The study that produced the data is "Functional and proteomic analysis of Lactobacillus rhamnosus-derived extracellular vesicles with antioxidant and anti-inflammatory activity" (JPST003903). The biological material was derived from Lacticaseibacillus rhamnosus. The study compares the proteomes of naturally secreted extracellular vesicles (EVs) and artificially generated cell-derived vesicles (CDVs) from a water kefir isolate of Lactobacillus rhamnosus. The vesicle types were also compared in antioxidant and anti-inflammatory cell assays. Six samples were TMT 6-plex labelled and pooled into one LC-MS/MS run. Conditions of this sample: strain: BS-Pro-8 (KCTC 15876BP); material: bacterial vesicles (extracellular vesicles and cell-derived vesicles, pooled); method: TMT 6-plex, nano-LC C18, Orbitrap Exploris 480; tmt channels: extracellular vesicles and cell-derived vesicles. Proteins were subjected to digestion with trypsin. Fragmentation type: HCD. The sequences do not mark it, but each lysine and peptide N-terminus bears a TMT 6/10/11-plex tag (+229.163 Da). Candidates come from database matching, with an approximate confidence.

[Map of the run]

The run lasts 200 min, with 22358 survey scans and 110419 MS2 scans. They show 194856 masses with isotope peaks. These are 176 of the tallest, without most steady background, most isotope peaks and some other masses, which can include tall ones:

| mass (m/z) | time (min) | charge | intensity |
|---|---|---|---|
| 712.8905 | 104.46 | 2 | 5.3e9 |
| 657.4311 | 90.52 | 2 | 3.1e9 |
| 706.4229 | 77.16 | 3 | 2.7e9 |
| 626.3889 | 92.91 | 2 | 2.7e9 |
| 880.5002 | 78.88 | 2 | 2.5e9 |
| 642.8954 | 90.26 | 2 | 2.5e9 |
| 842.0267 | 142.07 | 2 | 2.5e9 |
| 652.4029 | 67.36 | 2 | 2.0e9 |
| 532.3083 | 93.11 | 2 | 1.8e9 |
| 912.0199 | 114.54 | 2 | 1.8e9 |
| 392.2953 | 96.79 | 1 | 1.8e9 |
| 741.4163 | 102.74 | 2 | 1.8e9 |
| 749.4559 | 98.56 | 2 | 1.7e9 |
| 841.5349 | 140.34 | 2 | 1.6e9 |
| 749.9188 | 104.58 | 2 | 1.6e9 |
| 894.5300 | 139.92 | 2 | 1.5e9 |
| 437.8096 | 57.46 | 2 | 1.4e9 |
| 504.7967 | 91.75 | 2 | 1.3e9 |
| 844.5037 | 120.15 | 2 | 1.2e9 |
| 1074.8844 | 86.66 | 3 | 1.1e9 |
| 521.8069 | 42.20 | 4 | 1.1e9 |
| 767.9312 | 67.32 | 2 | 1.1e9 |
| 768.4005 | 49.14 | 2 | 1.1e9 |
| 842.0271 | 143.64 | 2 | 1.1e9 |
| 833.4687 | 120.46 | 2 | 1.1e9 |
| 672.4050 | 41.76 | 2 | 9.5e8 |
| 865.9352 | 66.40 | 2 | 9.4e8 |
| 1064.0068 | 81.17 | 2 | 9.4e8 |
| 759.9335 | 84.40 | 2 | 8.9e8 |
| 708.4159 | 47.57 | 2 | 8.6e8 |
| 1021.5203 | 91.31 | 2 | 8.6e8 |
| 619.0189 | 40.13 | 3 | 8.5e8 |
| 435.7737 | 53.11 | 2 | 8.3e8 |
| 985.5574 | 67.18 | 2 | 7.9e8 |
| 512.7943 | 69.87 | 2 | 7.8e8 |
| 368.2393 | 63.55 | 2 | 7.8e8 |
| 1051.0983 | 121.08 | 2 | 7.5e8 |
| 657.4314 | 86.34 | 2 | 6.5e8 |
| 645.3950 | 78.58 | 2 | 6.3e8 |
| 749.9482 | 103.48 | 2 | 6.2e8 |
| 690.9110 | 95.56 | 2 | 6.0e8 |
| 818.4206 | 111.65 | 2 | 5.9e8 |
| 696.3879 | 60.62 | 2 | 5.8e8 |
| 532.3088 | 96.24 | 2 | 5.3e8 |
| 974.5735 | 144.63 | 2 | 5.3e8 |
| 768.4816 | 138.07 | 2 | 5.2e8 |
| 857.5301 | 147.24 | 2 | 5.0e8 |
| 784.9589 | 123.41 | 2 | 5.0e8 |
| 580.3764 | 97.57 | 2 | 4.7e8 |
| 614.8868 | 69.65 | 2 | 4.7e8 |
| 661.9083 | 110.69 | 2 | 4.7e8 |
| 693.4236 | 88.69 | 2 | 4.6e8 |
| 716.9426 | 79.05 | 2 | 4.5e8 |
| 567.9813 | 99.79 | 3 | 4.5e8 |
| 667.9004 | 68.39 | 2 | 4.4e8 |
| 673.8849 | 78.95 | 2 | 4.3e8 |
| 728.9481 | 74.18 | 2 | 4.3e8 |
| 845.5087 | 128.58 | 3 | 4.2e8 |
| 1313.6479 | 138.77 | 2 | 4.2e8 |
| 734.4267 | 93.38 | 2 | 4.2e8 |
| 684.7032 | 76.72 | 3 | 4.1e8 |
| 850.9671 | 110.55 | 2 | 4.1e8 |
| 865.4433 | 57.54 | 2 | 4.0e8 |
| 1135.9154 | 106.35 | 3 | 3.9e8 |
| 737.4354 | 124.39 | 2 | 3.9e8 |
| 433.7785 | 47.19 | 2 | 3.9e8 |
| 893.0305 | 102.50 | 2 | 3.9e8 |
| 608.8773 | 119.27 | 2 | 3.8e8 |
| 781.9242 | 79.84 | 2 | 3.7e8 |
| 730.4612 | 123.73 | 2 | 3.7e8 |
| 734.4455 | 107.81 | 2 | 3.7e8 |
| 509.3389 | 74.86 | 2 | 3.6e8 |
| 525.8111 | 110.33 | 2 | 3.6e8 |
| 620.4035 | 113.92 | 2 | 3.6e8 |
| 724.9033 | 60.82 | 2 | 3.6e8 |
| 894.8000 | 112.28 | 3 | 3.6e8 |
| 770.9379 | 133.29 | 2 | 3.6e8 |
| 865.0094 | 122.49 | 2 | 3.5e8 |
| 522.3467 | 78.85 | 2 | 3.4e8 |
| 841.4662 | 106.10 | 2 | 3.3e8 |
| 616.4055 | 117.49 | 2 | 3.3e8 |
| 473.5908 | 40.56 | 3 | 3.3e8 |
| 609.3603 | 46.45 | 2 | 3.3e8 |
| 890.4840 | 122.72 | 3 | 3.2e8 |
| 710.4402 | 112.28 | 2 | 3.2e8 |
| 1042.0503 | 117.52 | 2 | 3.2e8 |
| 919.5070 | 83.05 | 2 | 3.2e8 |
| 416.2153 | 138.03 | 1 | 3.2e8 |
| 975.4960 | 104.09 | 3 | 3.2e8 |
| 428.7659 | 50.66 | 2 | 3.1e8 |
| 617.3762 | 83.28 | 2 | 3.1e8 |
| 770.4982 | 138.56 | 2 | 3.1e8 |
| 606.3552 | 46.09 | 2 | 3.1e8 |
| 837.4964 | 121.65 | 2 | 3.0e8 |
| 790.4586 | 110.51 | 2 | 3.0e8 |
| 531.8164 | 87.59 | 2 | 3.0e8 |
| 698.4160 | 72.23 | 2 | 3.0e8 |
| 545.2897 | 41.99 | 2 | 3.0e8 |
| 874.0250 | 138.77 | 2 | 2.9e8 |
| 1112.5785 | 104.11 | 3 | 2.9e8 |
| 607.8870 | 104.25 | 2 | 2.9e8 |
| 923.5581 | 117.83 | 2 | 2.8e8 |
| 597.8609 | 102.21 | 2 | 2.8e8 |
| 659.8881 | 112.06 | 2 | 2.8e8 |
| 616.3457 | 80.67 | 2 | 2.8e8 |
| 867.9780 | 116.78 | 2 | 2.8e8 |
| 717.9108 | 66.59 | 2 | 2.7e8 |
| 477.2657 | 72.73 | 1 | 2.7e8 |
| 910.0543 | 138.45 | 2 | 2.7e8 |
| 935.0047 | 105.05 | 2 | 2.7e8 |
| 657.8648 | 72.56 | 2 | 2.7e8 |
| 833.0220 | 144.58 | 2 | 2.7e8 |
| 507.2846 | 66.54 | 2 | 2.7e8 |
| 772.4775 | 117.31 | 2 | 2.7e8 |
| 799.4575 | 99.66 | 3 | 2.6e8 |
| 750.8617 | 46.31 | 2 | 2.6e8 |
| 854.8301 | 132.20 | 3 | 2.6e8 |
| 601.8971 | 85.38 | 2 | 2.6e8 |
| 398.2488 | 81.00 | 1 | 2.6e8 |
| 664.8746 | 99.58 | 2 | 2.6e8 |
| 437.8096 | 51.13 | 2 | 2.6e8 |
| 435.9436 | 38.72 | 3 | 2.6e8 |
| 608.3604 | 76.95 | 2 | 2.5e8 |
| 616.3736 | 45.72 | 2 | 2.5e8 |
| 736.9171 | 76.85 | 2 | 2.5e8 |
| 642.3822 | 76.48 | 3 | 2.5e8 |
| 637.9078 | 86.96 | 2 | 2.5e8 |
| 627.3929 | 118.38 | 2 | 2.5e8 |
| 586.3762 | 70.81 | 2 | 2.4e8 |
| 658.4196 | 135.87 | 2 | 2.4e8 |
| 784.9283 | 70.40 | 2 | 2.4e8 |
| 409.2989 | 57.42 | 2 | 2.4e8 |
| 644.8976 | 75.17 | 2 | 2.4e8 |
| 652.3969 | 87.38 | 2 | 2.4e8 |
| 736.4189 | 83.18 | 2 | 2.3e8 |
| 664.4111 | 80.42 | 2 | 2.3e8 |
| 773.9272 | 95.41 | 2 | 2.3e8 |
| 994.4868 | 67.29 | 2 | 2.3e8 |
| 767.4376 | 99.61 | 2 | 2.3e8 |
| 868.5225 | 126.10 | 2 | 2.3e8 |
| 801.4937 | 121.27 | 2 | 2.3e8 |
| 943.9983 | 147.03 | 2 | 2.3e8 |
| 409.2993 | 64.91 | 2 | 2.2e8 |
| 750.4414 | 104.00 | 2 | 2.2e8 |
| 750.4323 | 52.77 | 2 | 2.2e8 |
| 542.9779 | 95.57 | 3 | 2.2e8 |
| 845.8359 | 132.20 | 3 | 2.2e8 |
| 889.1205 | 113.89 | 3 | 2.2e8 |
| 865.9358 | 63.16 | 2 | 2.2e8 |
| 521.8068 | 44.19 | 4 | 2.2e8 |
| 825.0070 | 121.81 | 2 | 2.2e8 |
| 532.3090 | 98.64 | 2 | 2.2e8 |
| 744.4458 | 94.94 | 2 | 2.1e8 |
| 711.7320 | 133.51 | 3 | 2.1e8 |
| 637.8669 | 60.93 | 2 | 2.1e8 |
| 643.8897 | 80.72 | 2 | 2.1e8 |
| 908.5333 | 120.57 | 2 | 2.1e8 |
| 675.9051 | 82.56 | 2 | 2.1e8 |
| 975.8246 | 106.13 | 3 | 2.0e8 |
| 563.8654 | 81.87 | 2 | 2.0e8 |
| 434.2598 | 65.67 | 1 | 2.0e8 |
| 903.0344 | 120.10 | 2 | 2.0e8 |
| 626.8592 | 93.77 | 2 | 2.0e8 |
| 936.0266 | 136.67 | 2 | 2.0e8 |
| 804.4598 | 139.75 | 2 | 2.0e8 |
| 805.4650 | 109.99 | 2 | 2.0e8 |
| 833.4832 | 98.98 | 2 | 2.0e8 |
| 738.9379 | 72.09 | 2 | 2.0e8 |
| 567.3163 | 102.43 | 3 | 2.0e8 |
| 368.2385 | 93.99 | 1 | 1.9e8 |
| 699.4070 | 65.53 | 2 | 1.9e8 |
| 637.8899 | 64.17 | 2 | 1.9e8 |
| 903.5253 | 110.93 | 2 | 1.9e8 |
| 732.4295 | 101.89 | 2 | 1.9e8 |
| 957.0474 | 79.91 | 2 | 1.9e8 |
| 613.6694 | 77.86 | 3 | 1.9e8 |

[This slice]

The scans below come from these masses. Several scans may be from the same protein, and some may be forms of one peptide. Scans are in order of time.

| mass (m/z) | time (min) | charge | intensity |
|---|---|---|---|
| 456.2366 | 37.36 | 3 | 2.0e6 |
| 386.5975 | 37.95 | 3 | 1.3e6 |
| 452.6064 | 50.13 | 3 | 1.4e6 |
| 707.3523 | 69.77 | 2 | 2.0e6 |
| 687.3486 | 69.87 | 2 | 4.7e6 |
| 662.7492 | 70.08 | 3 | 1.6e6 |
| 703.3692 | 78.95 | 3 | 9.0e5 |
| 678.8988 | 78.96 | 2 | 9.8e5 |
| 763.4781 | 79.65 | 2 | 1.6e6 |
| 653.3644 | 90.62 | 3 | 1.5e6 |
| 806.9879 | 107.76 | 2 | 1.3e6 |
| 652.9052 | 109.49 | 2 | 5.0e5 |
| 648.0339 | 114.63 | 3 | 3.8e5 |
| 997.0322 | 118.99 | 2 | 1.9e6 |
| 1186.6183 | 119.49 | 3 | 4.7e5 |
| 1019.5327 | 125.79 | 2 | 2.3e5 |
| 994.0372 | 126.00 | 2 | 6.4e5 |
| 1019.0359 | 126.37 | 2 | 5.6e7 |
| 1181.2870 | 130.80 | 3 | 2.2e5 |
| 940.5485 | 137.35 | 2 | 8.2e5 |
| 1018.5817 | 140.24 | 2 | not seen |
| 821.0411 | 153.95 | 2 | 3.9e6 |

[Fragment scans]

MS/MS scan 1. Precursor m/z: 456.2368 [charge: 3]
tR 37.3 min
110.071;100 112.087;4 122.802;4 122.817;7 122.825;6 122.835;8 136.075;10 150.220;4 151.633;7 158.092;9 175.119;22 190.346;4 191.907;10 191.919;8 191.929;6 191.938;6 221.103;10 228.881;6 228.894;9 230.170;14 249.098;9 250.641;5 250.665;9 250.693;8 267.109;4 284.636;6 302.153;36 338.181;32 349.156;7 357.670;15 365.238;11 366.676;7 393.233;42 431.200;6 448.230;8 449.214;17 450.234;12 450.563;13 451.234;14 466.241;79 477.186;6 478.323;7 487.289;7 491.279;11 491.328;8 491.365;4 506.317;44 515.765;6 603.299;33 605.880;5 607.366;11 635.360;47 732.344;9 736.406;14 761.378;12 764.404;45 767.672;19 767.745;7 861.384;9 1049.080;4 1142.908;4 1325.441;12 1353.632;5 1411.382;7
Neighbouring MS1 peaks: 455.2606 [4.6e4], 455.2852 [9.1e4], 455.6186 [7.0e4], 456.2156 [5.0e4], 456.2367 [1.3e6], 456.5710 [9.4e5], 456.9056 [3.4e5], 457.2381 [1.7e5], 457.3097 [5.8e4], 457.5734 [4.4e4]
Ions assigned: y1 (175.119) | y2 (338.181) | y3 (466.241) | y4 (603.299) | y4++ (302.153) | y5 (732.344) | y5++ (366.676) | y6 (861.384) | y6++ (431.200) | b1 (393.233) | b2 (506.317) | b3 (635.360) | b4 (764.404) | b5++ (451.234) | y1-NH3 (158.092) | y3-H2O (448.230) | y3-NH3 (449.214) | y5-H2O++ (357.670) | a1 (365.238) | a2 (478.323) | a3 (607.366) | a4 (736.406) | parent-H2O+++ (450.234) | parent-NH3+++ (450.563) | EH-H2O internal (249.098) | EH internal (267.109) | Imm-H (110.071) | Imm-R-NH3 (112.087) | Imm-Y (136.075) | tag ion (230.170)
ID: YLEEHQYR (prob. 99%)

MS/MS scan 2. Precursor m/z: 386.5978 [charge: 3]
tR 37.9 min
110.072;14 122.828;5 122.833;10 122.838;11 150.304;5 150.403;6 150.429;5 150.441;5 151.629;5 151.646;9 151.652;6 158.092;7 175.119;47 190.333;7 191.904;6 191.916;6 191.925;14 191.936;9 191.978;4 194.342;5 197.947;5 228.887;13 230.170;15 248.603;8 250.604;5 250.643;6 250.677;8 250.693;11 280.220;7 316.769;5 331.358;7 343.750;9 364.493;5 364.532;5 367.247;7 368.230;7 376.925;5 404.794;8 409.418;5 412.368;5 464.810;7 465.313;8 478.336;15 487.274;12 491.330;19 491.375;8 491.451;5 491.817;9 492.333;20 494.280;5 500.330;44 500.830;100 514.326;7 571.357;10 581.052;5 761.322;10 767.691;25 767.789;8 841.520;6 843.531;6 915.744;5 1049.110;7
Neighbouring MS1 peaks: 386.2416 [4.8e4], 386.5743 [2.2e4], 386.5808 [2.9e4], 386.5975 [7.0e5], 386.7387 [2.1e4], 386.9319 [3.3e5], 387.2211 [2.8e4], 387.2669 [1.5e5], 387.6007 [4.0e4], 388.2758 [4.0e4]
Ions assigned: none
ID: no reliable match

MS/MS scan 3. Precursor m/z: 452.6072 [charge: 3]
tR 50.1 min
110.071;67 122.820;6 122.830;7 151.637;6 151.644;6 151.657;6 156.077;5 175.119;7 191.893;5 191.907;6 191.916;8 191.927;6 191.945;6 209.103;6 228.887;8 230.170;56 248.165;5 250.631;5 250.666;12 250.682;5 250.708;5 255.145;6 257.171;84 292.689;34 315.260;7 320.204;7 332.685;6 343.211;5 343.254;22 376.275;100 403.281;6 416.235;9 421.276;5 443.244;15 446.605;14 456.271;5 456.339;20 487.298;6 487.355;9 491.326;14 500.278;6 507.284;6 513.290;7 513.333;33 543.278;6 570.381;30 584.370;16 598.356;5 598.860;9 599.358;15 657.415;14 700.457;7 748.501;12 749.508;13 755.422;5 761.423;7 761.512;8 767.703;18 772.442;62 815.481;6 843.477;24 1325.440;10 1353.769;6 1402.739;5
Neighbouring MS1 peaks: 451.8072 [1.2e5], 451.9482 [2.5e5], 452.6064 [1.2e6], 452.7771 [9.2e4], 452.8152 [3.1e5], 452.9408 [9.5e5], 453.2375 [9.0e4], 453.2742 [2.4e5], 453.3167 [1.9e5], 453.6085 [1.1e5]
Ions assigned: y1 (376.275) | y2 (513.333) | y2++ (257.171) | y3 (584.370) | y3++ (292.689) | y7++ (507.284) | b1 (343.254) | b2 (456.339) | b3 (570.381) | b4 (657.415) | b5 (772.442) | b6 (843.477) | a1 (315.260) | a6 (815.481) | parent-H2O+++ (446.605) | AH internal (209.103) | Imm-H (110.071) | tag ion (230.170)
ID: LLNSDAHK (prob. 99%)

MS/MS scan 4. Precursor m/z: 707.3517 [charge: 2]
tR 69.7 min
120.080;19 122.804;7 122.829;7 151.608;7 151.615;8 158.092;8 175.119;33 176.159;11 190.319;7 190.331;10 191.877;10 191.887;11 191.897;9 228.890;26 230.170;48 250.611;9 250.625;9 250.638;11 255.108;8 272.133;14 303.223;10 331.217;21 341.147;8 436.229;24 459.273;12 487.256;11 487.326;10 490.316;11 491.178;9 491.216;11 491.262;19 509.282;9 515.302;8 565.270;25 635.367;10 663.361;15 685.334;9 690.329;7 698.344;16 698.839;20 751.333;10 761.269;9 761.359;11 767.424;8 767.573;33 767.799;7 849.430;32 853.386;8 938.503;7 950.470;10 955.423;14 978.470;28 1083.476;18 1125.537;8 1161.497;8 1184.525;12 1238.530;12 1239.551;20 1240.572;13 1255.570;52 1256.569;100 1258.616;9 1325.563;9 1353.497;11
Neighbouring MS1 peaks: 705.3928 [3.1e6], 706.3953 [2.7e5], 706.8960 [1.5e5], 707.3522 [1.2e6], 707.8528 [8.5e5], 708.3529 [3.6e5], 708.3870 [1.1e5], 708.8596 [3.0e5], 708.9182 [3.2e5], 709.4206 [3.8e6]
Ions assigned: y1 (175.119) | y3 (436.229) | y4 (565.270) | y6 (751.333) | y8 (955.423) | y9 (1083.476) | b1 (331.217) | b2 (459.273) | b4 (663.361) | b6 (849.430) | b7 (978.470) | b8 (1125.537) | y1-NH3 (158.092) | y2-NH3 (272.133) | a1 (303.223) | a4 (635.367) | a7 (950.470) | parent-H2O++ (698.344) | parent-NH3++ (698.839) | Imm-F (120.080) | tag ion (230.170)
ID: TQGFGEEFNR (prob. 99%)

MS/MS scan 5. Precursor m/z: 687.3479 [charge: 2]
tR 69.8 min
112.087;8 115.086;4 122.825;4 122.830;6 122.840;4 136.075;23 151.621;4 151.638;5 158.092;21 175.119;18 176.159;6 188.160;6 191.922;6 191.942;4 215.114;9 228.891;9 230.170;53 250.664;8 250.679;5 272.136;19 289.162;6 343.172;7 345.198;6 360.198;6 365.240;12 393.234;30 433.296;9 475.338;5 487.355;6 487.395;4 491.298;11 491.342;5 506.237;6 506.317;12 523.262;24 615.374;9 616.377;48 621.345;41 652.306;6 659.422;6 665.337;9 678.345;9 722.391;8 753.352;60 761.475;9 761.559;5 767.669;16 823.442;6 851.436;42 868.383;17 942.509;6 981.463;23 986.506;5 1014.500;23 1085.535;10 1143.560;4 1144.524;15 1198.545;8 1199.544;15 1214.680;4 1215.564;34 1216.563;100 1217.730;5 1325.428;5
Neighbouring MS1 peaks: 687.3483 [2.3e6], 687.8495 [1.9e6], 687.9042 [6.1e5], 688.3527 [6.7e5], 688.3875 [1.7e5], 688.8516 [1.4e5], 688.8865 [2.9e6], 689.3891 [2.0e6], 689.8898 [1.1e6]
Ions assigned: y1 (175.119) | y3 (289.162) | y4 (360.198) | y5 (523.262) | y6 (652.306) | y7 (753.352) | y8 (868.383) | y9 (981.463) | b1 (393.234) | b2 (506.317) | b3 (621.345) | b4 (722.391) | b5 (851.436) | b6 (1014.500) | b7 (1085.535) | y1-NH3 (158.092) | y2-NH3 (215.114) | y3-NH3 (272.136) | y4-NH3 (343.172) | y5-NH3 (506.237) | a1 (365.240) | a5 (823.442) | a6 (986.506) | parent-H2O++ (678.345) | Imm-R-NH3 (112.087) | Imm-Y (136.075) | tag ion (230.170)
ID: YLDTEYAGGR (prob. 99%)

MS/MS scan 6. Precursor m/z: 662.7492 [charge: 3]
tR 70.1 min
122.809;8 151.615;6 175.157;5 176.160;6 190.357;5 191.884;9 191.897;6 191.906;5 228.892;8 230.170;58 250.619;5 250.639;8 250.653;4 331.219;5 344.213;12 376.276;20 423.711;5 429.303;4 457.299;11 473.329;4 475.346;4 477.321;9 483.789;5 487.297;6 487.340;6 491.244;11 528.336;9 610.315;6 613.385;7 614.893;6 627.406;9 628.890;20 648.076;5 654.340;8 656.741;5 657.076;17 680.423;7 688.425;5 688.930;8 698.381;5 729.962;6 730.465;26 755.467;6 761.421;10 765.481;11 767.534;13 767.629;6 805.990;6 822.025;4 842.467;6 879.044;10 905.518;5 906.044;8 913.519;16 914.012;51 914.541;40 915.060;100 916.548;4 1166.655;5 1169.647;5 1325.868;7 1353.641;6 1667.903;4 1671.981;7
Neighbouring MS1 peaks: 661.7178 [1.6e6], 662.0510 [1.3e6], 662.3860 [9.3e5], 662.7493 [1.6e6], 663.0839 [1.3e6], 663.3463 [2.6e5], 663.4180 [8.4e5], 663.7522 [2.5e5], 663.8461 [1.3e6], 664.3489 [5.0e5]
Ions assigned: y1 (376.276) | y2 (477.321) | y5 (730.465) | y9++ (680.423) | y10++ (729.962) | y11++ (765.481) | y12++ (822.025) | b1 (344.213) | b2 (457.299) | b3 (528.336) | b4 (627.406) | b8++ (628.890) | b11++ (755.467) | b12++ (805.990) | a2 (429.303) | parent-H2O+++ (656.741) | parent-NH3+++ (657.076) | tag ion (230.170)
ID: NIAVTGNKPGVTK (prob. 99%)

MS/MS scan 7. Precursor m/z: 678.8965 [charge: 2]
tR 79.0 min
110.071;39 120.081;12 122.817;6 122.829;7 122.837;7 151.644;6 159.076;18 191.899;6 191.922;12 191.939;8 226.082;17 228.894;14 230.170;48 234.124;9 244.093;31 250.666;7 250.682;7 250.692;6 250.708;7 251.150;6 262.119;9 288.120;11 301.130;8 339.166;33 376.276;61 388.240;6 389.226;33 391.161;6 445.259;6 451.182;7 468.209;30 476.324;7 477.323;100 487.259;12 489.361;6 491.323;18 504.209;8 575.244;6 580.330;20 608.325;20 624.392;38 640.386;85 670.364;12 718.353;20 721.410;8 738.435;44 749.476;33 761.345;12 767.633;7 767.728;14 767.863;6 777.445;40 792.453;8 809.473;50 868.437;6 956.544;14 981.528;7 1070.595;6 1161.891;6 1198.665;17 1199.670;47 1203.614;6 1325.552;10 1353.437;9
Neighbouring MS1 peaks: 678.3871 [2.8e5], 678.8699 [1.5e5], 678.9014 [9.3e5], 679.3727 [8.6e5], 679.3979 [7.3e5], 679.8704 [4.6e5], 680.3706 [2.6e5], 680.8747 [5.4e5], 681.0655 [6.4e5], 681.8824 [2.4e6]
Ions assigned: y1 (376.276) | y2 (489.361) | y4 (749.476) | y7 (1070.595) | b2 (388.240) | b3 (445.259) | b4 (608.325) | b6 (868.437) | b7 (981.528) | a4 (580.330) | tag ion (230.170)
ID: GTGYPYIK (prob. 90%)

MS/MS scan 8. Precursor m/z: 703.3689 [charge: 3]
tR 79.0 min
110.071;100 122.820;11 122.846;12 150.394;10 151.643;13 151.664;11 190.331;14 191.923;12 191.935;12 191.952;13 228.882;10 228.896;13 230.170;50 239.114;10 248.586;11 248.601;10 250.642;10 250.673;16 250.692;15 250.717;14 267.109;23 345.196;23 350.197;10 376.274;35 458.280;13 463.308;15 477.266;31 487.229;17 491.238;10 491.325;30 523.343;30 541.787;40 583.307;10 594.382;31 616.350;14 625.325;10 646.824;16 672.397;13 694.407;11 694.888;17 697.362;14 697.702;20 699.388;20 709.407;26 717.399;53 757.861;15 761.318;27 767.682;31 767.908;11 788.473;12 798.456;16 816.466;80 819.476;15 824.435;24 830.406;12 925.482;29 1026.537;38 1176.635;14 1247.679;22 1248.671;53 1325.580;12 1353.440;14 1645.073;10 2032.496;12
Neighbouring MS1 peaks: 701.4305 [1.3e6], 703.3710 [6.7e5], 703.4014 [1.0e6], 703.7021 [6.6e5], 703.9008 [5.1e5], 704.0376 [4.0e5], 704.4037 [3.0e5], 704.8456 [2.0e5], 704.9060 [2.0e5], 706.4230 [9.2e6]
Ions assigned: y1 (376.274) | y2 (523.343) | y3 (594.382) | y4 (709.407) | y5 (824.435) | y6 (925.482) | y7 (1026.537) | y9++ (646.824) | b1 (345.196) | b4 (616.350) | b5 (717.399) | b6 (816.466) | b7++ (477.266) | b8++ (541.787) | b12++ (757.861) | b5-H2O (699.388) | b6-H2O (798.456) | b9-H2O++ (583.307) | a6 (788.473) | parent-H2O+++ (697.362) | HE-CO internal (239.114) | HE internal (267.109) | Imm-H (110.071) | tag ion (230.170) | parent-H2O+++ isotope (697.702)
ID: DGTLTVHETTDDAFK (prob. 99%)

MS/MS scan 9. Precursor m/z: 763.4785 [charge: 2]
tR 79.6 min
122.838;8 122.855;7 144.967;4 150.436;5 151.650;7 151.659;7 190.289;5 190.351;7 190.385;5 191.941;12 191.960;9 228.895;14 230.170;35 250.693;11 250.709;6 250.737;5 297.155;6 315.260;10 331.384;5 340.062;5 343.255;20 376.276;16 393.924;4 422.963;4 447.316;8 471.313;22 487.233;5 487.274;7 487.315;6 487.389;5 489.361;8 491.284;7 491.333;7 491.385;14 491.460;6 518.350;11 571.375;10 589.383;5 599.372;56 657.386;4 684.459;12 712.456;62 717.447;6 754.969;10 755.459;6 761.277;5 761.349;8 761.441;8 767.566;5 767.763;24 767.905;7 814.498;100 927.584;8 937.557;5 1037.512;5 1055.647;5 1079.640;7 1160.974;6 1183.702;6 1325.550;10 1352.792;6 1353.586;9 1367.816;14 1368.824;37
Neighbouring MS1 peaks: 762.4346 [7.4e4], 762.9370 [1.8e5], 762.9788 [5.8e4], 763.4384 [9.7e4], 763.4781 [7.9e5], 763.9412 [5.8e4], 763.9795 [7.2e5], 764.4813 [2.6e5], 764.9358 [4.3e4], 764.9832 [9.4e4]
Ions assigned: y1 (376.276) | y2 (447.316) | y3 (518.350) | y4 (589.383) | y5 (717.447) | y6 (814.498) | y7 (927.584) | y8 (1055.647) | y9 (1183.702) | b1 (343.255) | b2 (471.313) | b3 (599.372) | b4 (712.456) | b8 (1079.640) | a1 (315.260) | a3 (571.375) | a4 (684.459) | parent-NH3++ (754.969) | PQA internal (297.155) | tag ion (230.170)
ID: LQQIPQAAAK (prob. 99%)

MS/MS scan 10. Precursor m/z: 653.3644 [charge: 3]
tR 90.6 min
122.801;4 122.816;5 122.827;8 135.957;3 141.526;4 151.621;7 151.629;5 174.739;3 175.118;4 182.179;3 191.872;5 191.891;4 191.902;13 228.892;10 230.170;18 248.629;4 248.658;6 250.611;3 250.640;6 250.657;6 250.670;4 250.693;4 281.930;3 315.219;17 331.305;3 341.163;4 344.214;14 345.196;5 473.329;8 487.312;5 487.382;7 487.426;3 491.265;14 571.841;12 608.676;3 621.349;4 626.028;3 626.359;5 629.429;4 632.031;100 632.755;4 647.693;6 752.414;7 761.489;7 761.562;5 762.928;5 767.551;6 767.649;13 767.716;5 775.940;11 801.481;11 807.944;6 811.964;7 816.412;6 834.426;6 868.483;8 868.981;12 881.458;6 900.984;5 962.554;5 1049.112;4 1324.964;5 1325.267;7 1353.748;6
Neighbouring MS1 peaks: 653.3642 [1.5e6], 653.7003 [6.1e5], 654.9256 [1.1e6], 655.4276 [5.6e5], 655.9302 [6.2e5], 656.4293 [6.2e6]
Ions assigned: y1 (175.118) | y3 (629.429) | y3++ (315.219) | y5 (801.481) | y8++ (571.841) | y12++ (807.944) | b1 (344.214) | b5 (816.412) | y10-NH3 (1353.748) | y12-CH4SO++ (775.940) | b5-CH4SO (752.414) | b6-CH4SO (881.458) | parent-CH4SO+++ (632.031) | parent-NH3+++ (647.693) | tag ion (230.170)
ID: NPM[Oxidation]LDELVGDKPR (prob. 90%)

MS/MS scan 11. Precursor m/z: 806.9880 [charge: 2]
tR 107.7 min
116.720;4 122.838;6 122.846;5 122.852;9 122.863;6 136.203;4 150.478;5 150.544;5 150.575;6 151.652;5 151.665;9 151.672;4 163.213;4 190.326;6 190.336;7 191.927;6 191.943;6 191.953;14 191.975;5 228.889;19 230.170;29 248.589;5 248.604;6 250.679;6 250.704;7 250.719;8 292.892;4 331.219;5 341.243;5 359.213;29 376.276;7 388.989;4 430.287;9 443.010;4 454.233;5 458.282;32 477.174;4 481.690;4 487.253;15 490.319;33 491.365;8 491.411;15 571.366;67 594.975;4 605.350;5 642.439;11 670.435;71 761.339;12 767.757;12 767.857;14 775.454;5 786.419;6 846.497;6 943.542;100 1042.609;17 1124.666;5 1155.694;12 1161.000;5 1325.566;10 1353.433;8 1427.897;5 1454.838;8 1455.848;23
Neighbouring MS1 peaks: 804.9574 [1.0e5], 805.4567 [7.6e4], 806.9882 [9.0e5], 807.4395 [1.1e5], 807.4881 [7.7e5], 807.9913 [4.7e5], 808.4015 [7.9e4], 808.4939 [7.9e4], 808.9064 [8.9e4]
Ions assigned: y1 (376.276) | y2 (490.319) | y3 (605.350) | y5 (775.454) | y6 (846.497) | y7 (943.542) | y8 (1042.609) | y9 (1155.694) | b1 (359.213) | b2 (458.282) | b3 (571.366) | b4 (670.435) | a1 (331.219) | a2 (430.287) | a4 (642.439) | PAGLD internal (454.233) | tag ion (230.170)
ID: EVLVPAGLDNK (prob. 99%)

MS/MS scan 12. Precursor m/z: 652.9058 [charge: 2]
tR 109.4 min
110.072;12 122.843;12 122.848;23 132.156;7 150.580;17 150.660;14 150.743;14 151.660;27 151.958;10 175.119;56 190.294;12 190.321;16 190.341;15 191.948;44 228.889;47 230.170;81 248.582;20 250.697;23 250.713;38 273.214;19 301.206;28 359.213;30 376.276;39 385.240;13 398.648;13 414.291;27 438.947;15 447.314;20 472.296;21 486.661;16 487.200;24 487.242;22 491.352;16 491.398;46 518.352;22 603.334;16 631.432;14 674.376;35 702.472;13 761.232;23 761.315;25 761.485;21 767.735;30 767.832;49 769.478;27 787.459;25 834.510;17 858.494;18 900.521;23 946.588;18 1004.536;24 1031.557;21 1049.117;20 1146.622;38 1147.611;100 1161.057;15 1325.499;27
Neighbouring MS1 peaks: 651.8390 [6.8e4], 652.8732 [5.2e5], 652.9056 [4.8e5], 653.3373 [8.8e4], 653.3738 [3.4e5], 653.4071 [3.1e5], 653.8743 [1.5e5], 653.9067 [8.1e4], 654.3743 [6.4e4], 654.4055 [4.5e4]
Ions assigned: y1 (376.276) | y2 (447.314) | y3 (518.352) | y4 (631.432) | y5 (702.472) | y7 (946.588) | b1 (359.213) | b2 (472.296) | b3 (603.334) | b4 (674.376) | b5 (787.459) | b6 (858.494) | tag ion (230.170)
ID: ELMALAAK (prob. 99%)

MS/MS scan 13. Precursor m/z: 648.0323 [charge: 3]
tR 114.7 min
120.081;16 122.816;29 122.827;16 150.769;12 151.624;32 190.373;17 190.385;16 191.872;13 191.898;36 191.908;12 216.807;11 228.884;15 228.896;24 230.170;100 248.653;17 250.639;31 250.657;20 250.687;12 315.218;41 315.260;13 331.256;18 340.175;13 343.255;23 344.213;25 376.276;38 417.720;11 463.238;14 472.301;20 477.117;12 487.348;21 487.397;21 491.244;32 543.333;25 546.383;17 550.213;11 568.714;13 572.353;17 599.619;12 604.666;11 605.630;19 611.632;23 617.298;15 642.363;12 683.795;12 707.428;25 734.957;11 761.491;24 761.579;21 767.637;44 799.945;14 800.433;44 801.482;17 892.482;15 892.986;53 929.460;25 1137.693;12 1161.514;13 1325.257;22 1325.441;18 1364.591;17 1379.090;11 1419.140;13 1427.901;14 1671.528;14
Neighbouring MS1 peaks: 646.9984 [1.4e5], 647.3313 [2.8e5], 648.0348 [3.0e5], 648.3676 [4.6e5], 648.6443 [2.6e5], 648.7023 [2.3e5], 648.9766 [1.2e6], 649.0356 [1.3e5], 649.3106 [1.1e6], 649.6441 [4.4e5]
Compared with scan 10, the neutral mass is about 16.00 Da lighter. Recurring here: scan 10's b1, y3++ and y5. Moved by the same mass, divided by the ion's charge: that scan's y12++ to 799.945.
Ions assigned: y3++ (315.218) | y5 (801.482) | y12++ (799.945) | b1 (344.213) | b6 (929.460) | parent-NH3+++ (642.363) | tag ion (230.170)
ID: NPMLDELVGDKPR (prob. 90%)

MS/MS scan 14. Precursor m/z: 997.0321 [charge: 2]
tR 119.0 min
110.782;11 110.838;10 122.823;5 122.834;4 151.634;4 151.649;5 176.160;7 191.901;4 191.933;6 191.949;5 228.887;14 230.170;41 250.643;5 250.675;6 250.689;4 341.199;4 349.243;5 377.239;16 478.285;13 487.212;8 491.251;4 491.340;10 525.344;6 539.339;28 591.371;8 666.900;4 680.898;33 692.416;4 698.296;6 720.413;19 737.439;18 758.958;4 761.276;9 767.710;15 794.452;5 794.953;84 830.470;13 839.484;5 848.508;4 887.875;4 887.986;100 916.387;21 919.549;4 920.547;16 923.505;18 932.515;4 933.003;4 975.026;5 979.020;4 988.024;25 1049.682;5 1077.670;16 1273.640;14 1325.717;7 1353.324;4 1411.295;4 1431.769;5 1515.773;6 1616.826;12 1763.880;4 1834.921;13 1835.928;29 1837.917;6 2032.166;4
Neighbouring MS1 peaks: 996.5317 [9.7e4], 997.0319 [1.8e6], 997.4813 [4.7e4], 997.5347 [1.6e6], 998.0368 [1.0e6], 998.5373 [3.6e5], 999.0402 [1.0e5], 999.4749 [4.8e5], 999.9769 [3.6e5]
Ions assigned: y9 (916.387) | y10 (1273.640) | y12 (1515.773) | y13 (1616.826) | b1 (377.239) | b2 (478.285) | b3 (591.371) | b4 (720.413) | b5 (1077.670) | b8++ (680.898) | b9++ (737.439) | b10++ (794.953) | b11++ (830.470) | b12++ (887.986) | b13++ (923.505) | a1 (349.243) | a4 (692.416) | a5 (1049.682) | parent-H2O++ (988.024) | tag ion (230.170)
ID: FTLEKPGELDADAE (prob. 99%)

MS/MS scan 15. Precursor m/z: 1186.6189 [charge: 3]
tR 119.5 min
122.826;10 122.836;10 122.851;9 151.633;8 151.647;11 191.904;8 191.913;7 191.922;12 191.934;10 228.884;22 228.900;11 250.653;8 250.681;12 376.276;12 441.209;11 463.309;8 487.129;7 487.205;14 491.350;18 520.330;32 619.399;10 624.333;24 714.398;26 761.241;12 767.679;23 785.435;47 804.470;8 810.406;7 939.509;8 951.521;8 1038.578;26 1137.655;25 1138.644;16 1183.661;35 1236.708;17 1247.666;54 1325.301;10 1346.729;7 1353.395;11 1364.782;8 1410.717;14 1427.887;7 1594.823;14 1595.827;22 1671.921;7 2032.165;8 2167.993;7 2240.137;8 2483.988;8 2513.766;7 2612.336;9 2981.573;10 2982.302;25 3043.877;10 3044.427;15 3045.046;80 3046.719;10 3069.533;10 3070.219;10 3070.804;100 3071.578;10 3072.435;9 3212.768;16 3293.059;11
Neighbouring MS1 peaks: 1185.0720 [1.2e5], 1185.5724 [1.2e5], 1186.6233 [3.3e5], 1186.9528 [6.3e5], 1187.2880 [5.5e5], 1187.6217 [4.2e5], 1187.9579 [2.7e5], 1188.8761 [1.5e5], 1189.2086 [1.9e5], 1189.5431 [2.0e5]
Ions assigned: y1 (376.276) | y2 (463.309) | y3 (520.330) | y4 (619.399) | y6 (804.470) | y7 (951.521) | y10 (1247.666) | y10++ (624.333) | y11 (1410.717) | b5 (714.398) | b6 (785.435) | b8 (939.509) | b9 (1038.578) | b10 (1137.655) | b11 (1236.708) | b12 (1364.782) | b14 (1594.823) | y10-CH4SO (1183.661) | y11-CH4SO (1346.729) | y23-CH4SO (2612.336) | PSQQ internal (441.209) | b14 isotope (1595.827)
ID: AALNDAPGVVVQDDPSQQLYPQAM[Oxidation]NAVGSK (prob. 99%)

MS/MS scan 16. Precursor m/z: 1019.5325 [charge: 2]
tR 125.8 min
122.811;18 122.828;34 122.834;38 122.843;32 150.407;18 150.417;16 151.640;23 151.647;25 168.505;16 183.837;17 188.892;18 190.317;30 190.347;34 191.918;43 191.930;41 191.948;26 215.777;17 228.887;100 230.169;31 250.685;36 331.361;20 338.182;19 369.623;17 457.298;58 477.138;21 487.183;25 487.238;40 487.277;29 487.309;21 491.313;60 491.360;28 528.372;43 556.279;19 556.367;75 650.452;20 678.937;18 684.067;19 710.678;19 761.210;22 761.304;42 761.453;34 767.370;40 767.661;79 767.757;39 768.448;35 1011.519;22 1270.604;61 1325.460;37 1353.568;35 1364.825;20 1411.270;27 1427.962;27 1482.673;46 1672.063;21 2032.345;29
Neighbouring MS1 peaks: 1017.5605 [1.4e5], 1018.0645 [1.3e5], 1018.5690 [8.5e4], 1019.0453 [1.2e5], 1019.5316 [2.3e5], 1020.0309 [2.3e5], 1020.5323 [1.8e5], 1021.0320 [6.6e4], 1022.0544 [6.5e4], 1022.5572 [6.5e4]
Ions assigned: y2 (338.182) | y7 (767.370) | y11 (1270.604) | y13 (1482.673) | b2 (457.298) | b3 (556.367) | b5 (768.448) | a3 (528.372) | tag ion (230.169)
ID: LNVPN[Deamidated]LQFDAATGEYR (prob. 65%) or another sequence or form (prob. 35%)

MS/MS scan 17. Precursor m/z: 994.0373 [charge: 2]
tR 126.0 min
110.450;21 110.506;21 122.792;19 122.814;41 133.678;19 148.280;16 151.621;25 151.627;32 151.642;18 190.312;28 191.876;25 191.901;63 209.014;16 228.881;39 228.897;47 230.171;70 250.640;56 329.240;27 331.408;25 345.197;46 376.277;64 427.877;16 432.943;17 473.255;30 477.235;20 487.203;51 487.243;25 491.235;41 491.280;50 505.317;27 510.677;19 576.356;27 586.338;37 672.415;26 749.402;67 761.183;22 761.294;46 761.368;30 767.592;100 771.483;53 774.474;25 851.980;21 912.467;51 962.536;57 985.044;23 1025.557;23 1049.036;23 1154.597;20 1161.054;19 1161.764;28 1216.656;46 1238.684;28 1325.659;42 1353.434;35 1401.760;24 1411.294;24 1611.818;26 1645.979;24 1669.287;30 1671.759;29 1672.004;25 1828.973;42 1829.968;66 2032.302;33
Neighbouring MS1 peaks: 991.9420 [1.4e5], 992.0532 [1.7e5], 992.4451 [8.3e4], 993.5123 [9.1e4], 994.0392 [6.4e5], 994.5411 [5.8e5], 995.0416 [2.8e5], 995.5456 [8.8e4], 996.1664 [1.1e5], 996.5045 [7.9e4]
Ions assigned: y1 (376.277) | y2 (505.317) | y6 (962.536) | y8 (1238.684) | y9 (1401.760) | b1 (345.197) | b2 (473.255) | b3 (586.338) | b4 (749.402) | b5 (912.467) | b6 (1025.557) | b7 (1154.597) | b11 (1611.818) | parent-H2O++ (985.044) | tag ion (230.171)
ID: DQLYYIEQTVEK (prob. 90%)

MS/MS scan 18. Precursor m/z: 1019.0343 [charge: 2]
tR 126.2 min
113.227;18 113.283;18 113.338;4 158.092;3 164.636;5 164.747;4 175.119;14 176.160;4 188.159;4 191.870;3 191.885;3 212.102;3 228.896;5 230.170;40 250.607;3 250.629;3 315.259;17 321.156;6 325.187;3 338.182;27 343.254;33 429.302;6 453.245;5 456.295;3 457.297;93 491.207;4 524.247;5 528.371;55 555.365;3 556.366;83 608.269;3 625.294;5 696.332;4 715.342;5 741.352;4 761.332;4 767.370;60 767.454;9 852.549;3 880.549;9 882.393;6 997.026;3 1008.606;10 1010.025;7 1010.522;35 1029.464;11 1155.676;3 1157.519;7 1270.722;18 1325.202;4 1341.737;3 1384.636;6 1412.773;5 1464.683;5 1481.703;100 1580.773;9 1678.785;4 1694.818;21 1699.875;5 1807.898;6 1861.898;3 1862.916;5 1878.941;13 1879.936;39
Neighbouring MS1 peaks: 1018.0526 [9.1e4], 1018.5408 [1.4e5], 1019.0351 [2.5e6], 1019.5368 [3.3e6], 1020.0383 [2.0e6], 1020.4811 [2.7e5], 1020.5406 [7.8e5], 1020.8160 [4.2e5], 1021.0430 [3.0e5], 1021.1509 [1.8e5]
Ions assigned: y1 (175.119) | y2 (338.182) | y4 (524.247) | y5 (625.294) | y6 (696.332) | y7 (767.370) | y8 (882.393) | y9 (1029.464) | y10 (1157.519) | y13 (1481.703) | y13++ (741.352) | y14 (1580.773) | y15 (1694.818) | b1 (343.254) | b2 (457.297) | b3 (556.366) | b5 (767.454) | b6 (880.549) | b7 (1008.606) | b8 (1155.676) | b10 (1341.737) | b11 (1412.773) | b14 (1699.875) | y1-NH3 (158.092) | y2-NH3 (321.156) | y5-NH3 (608.269) | y13-NH3 (1464.683) | a1 (315.259) | a2 (429.302) | a3 (528.371) | a6 (852.549) | parent-H2O++ (1010.025) | parent-NH3++ (1010.522) | PN internal (212.102) | PNL internal (325.187) | PNLQ internal (453.245) | PNLQFD internal (715.342) | tag ion (230.170)
ID: LNVPNLQFDAATGEYR (prob. 99%)

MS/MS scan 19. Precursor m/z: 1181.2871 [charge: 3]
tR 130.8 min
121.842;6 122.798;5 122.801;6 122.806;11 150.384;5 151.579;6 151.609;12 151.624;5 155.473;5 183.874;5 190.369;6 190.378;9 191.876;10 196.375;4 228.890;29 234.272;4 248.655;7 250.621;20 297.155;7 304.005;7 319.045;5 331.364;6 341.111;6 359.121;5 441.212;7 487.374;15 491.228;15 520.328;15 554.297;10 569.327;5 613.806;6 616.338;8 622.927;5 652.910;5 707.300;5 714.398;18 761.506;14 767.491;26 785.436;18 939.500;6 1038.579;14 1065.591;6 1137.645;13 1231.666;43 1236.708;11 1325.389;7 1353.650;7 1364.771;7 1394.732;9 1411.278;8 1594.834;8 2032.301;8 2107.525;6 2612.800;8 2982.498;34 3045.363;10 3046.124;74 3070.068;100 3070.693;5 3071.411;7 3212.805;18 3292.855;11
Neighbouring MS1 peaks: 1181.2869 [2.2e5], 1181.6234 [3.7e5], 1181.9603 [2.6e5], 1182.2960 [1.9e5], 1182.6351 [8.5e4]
Compared with scan 15, the neutral mass is about 16.00 Da lighter. Recurring here: that scan's b6, b8, b9, b10, b11, b12, b14 and y3. Moved by the same mass, divided by the ion's charge: that scan's y10 to 1231.666, y10++ to 616.338, y11 to 1394.732.
Ions assigned: y3 (520.328) | y10 (1231.666) | y10++ (616.338) | y11 (1394.732) | b5 (714.398) | b6 (785.436) | b8 (939.500) | b9 (1038.579) | b10 (1137.645) | b11 (1236.708) | b12 (1364.771) | b14 (1594.834) | PQA internal (297.155) | QDD internal (359.121) | PSQQ internal (441.212) | PSQQL internal (554.297)
ID: AALNDAPGVVVQDDPSQQLYPQAMNAVGSK (prob. 90%)

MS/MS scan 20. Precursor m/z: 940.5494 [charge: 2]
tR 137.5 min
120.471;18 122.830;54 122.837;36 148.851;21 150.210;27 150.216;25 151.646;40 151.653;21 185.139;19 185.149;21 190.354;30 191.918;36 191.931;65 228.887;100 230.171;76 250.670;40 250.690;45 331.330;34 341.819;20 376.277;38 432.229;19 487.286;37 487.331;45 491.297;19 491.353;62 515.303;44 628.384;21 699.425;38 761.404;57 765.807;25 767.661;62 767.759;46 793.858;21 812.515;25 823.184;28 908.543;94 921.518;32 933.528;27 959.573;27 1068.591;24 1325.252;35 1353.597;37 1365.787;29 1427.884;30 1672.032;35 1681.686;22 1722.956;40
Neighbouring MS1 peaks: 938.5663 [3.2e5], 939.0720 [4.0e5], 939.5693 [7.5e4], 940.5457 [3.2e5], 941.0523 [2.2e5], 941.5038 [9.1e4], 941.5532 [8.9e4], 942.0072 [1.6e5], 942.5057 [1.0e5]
Ions assigned: y1 (376.277) | y8 (921.518) | y9 (1068.591) | y12 (1365.787) | b3 (515.303) | b4 (628.384) | b5 (699.425) | b6 (812.515) | b7 (959.573) | tag ion (230.171)
ID: GIDIALFSAGGSVSK (prob. 90%)

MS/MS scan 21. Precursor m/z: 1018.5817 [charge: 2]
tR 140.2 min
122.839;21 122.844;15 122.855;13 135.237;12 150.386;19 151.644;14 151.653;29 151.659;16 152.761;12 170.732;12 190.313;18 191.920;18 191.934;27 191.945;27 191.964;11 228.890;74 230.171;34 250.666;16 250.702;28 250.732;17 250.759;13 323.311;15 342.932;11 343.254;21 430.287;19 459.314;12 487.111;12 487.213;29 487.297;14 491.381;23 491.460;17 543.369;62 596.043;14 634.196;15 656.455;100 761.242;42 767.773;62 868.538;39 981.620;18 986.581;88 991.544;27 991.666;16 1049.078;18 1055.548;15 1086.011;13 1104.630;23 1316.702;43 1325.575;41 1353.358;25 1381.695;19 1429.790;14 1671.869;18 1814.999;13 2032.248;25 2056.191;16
Ions assigned: y7 (1055.548) | b1 (343.254) | b2 (430.287) | b3 (543.369) | b4 (656.455) | b6 (868.538) | b7 (981.620) | y2-CH4SO (459.314) | y7-CH4SO (991.544) | y8-CH4SO (1104.630) | y10-CH4SO (1316.702) | y11-CH4SO (1429.790) | parent-CH4SO++ (986.581) | tag ion (230.171)
ID: LSLLPDLPGSYQM[Oxidation]K (prob. 80%) or another sequence or form (prob. 20%)

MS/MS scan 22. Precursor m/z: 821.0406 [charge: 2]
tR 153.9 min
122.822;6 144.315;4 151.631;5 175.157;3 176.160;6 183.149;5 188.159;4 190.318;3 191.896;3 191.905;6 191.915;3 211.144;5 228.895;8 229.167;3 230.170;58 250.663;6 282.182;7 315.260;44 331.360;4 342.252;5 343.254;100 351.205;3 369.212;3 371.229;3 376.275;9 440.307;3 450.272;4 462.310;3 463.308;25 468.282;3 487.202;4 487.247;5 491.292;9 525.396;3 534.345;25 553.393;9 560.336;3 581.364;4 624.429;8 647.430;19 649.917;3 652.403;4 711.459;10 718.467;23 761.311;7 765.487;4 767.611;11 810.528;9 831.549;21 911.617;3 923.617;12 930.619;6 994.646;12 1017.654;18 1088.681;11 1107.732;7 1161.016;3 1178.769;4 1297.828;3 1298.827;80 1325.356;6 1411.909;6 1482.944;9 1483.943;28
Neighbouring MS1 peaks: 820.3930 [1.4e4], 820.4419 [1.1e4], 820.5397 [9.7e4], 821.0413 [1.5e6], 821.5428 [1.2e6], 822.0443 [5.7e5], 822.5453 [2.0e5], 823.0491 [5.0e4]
Ions assigned: y1 (376.275) | y2 (463.308) | y3 (534.345) | y4 (647.430) | y5 (718.467) | y6 (831.549) | y7 (930.619) | y8 (1017.654) | y9 (1088.681) | y11 (1298.827) | y11++ (649.917) | b1 (343.254) | b2 (440.307) | b3 (553.393) | b4 (624.429) | b5 (711.459) | b6 (810.528) | b7 (923.617) | b8 (994.646) | b9 (1107.732) | b10 (1178.769) | a1 (315.260) | a3 (525.396) | PI-CO internal (183.149) | PI internal (211.144) | PIA internal (282.182) | PIAS internal (369.212) | IASV internal (371.229) | PIASV internal (468.282) | PIASVL internal (581.364) | tag ion (230.170)
ID: LPIASVLALASK (prob. 99%)

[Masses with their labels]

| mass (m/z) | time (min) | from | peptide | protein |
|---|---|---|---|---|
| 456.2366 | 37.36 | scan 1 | YLEEHQYR | lacA |
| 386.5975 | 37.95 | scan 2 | not assigned | - |
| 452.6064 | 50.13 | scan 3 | LLNSDAHK | lacA |
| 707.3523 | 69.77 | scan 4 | TQGFGEEFNR | ylqF |
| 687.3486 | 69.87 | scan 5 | YLDTEYAGGR | lacA |
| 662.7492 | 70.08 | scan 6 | NIAVTGNKPGVTK | ylqF |
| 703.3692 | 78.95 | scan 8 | DGTLTVHETTDDAFK | asd |
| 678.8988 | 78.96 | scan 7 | GTGYPYIK | uvrC |
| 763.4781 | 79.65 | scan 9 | LQQIPQAAAK | ylqF |
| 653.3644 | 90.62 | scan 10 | NPM[Oxidation]LDELVGDKPR | ylqF |
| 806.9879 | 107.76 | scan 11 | EVLVPAGLDNK | uvrC |
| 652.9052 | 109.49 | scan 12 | ELMALAAK | uvrC |
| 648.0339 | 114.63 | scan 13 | NPMLDELVGDKPR | ylqF |
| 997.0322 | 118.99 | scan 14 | FTLEKPGELDADAE | ylqF |
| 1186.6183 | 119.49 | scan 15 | AALNDAPGVVVQDDPSQQLYPQAM[Oxidation]NAVGSK | asd |
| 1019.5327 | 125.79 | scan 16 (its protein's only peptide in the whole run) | LNVPN[Deamidated]LQFDAATGEYR (uncertain) | rpmF, if the peptide is right (rests on one peptide) |
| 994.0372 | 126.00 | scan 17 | DQLYYIEQTVEK | uvrC |
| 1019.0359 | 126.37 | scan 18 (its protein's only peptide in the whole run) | LNVPNLQFDAATGEYR | rpmF (rests on one peptide) |
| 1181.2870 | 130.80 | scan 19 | AALNDAPGVVVQDDPSQQLYPQAMNAVGSK | asd |
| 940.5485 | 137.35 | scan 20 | GIDIALFSAGGSVSK | asd |
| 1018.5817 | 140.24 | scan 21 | LSLLPDLPGSYQM[Oxidation]K (uncertain) | uvrC, if the peptide is right |
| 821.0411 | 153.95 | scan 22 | LPIASVLALASK | asd |

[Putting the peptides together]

- Scans 1, 3 and 5: 3 peptides of Galactose-6-phosphate isomerase (lacA, A0A0D6UDD4). These scans cover residues 21-28, 51-58 and 121-130 of its 142 residues.
- Scans 4, 6, 9, 10, 13 and 14: 5 peptides of Ribosome biogenesis GTPase A (ylqF, A0A7Y7QIB5). These scans cover residues 42-54, 94-103, 145-157, 247-256 and 273-286 of its 286 residues.
- Scans 7, 11, 12 and 17: 4 peptides of UvrABC system protein C (uvrC, A0A2A5L9F5). These scans cover residues 97-104, 224-235, 306-316 and 336-343 of its 602 residues. Scan 21 may belong here too.
- Scans 8, 15, 19, 20 and 22: 4 peptides of Aspartate-semialdehyde dehydrogenase (asd, A0AAX0K5G2). These scans cover residues 28-39, 50-79 and 273-302 of its 352 residues.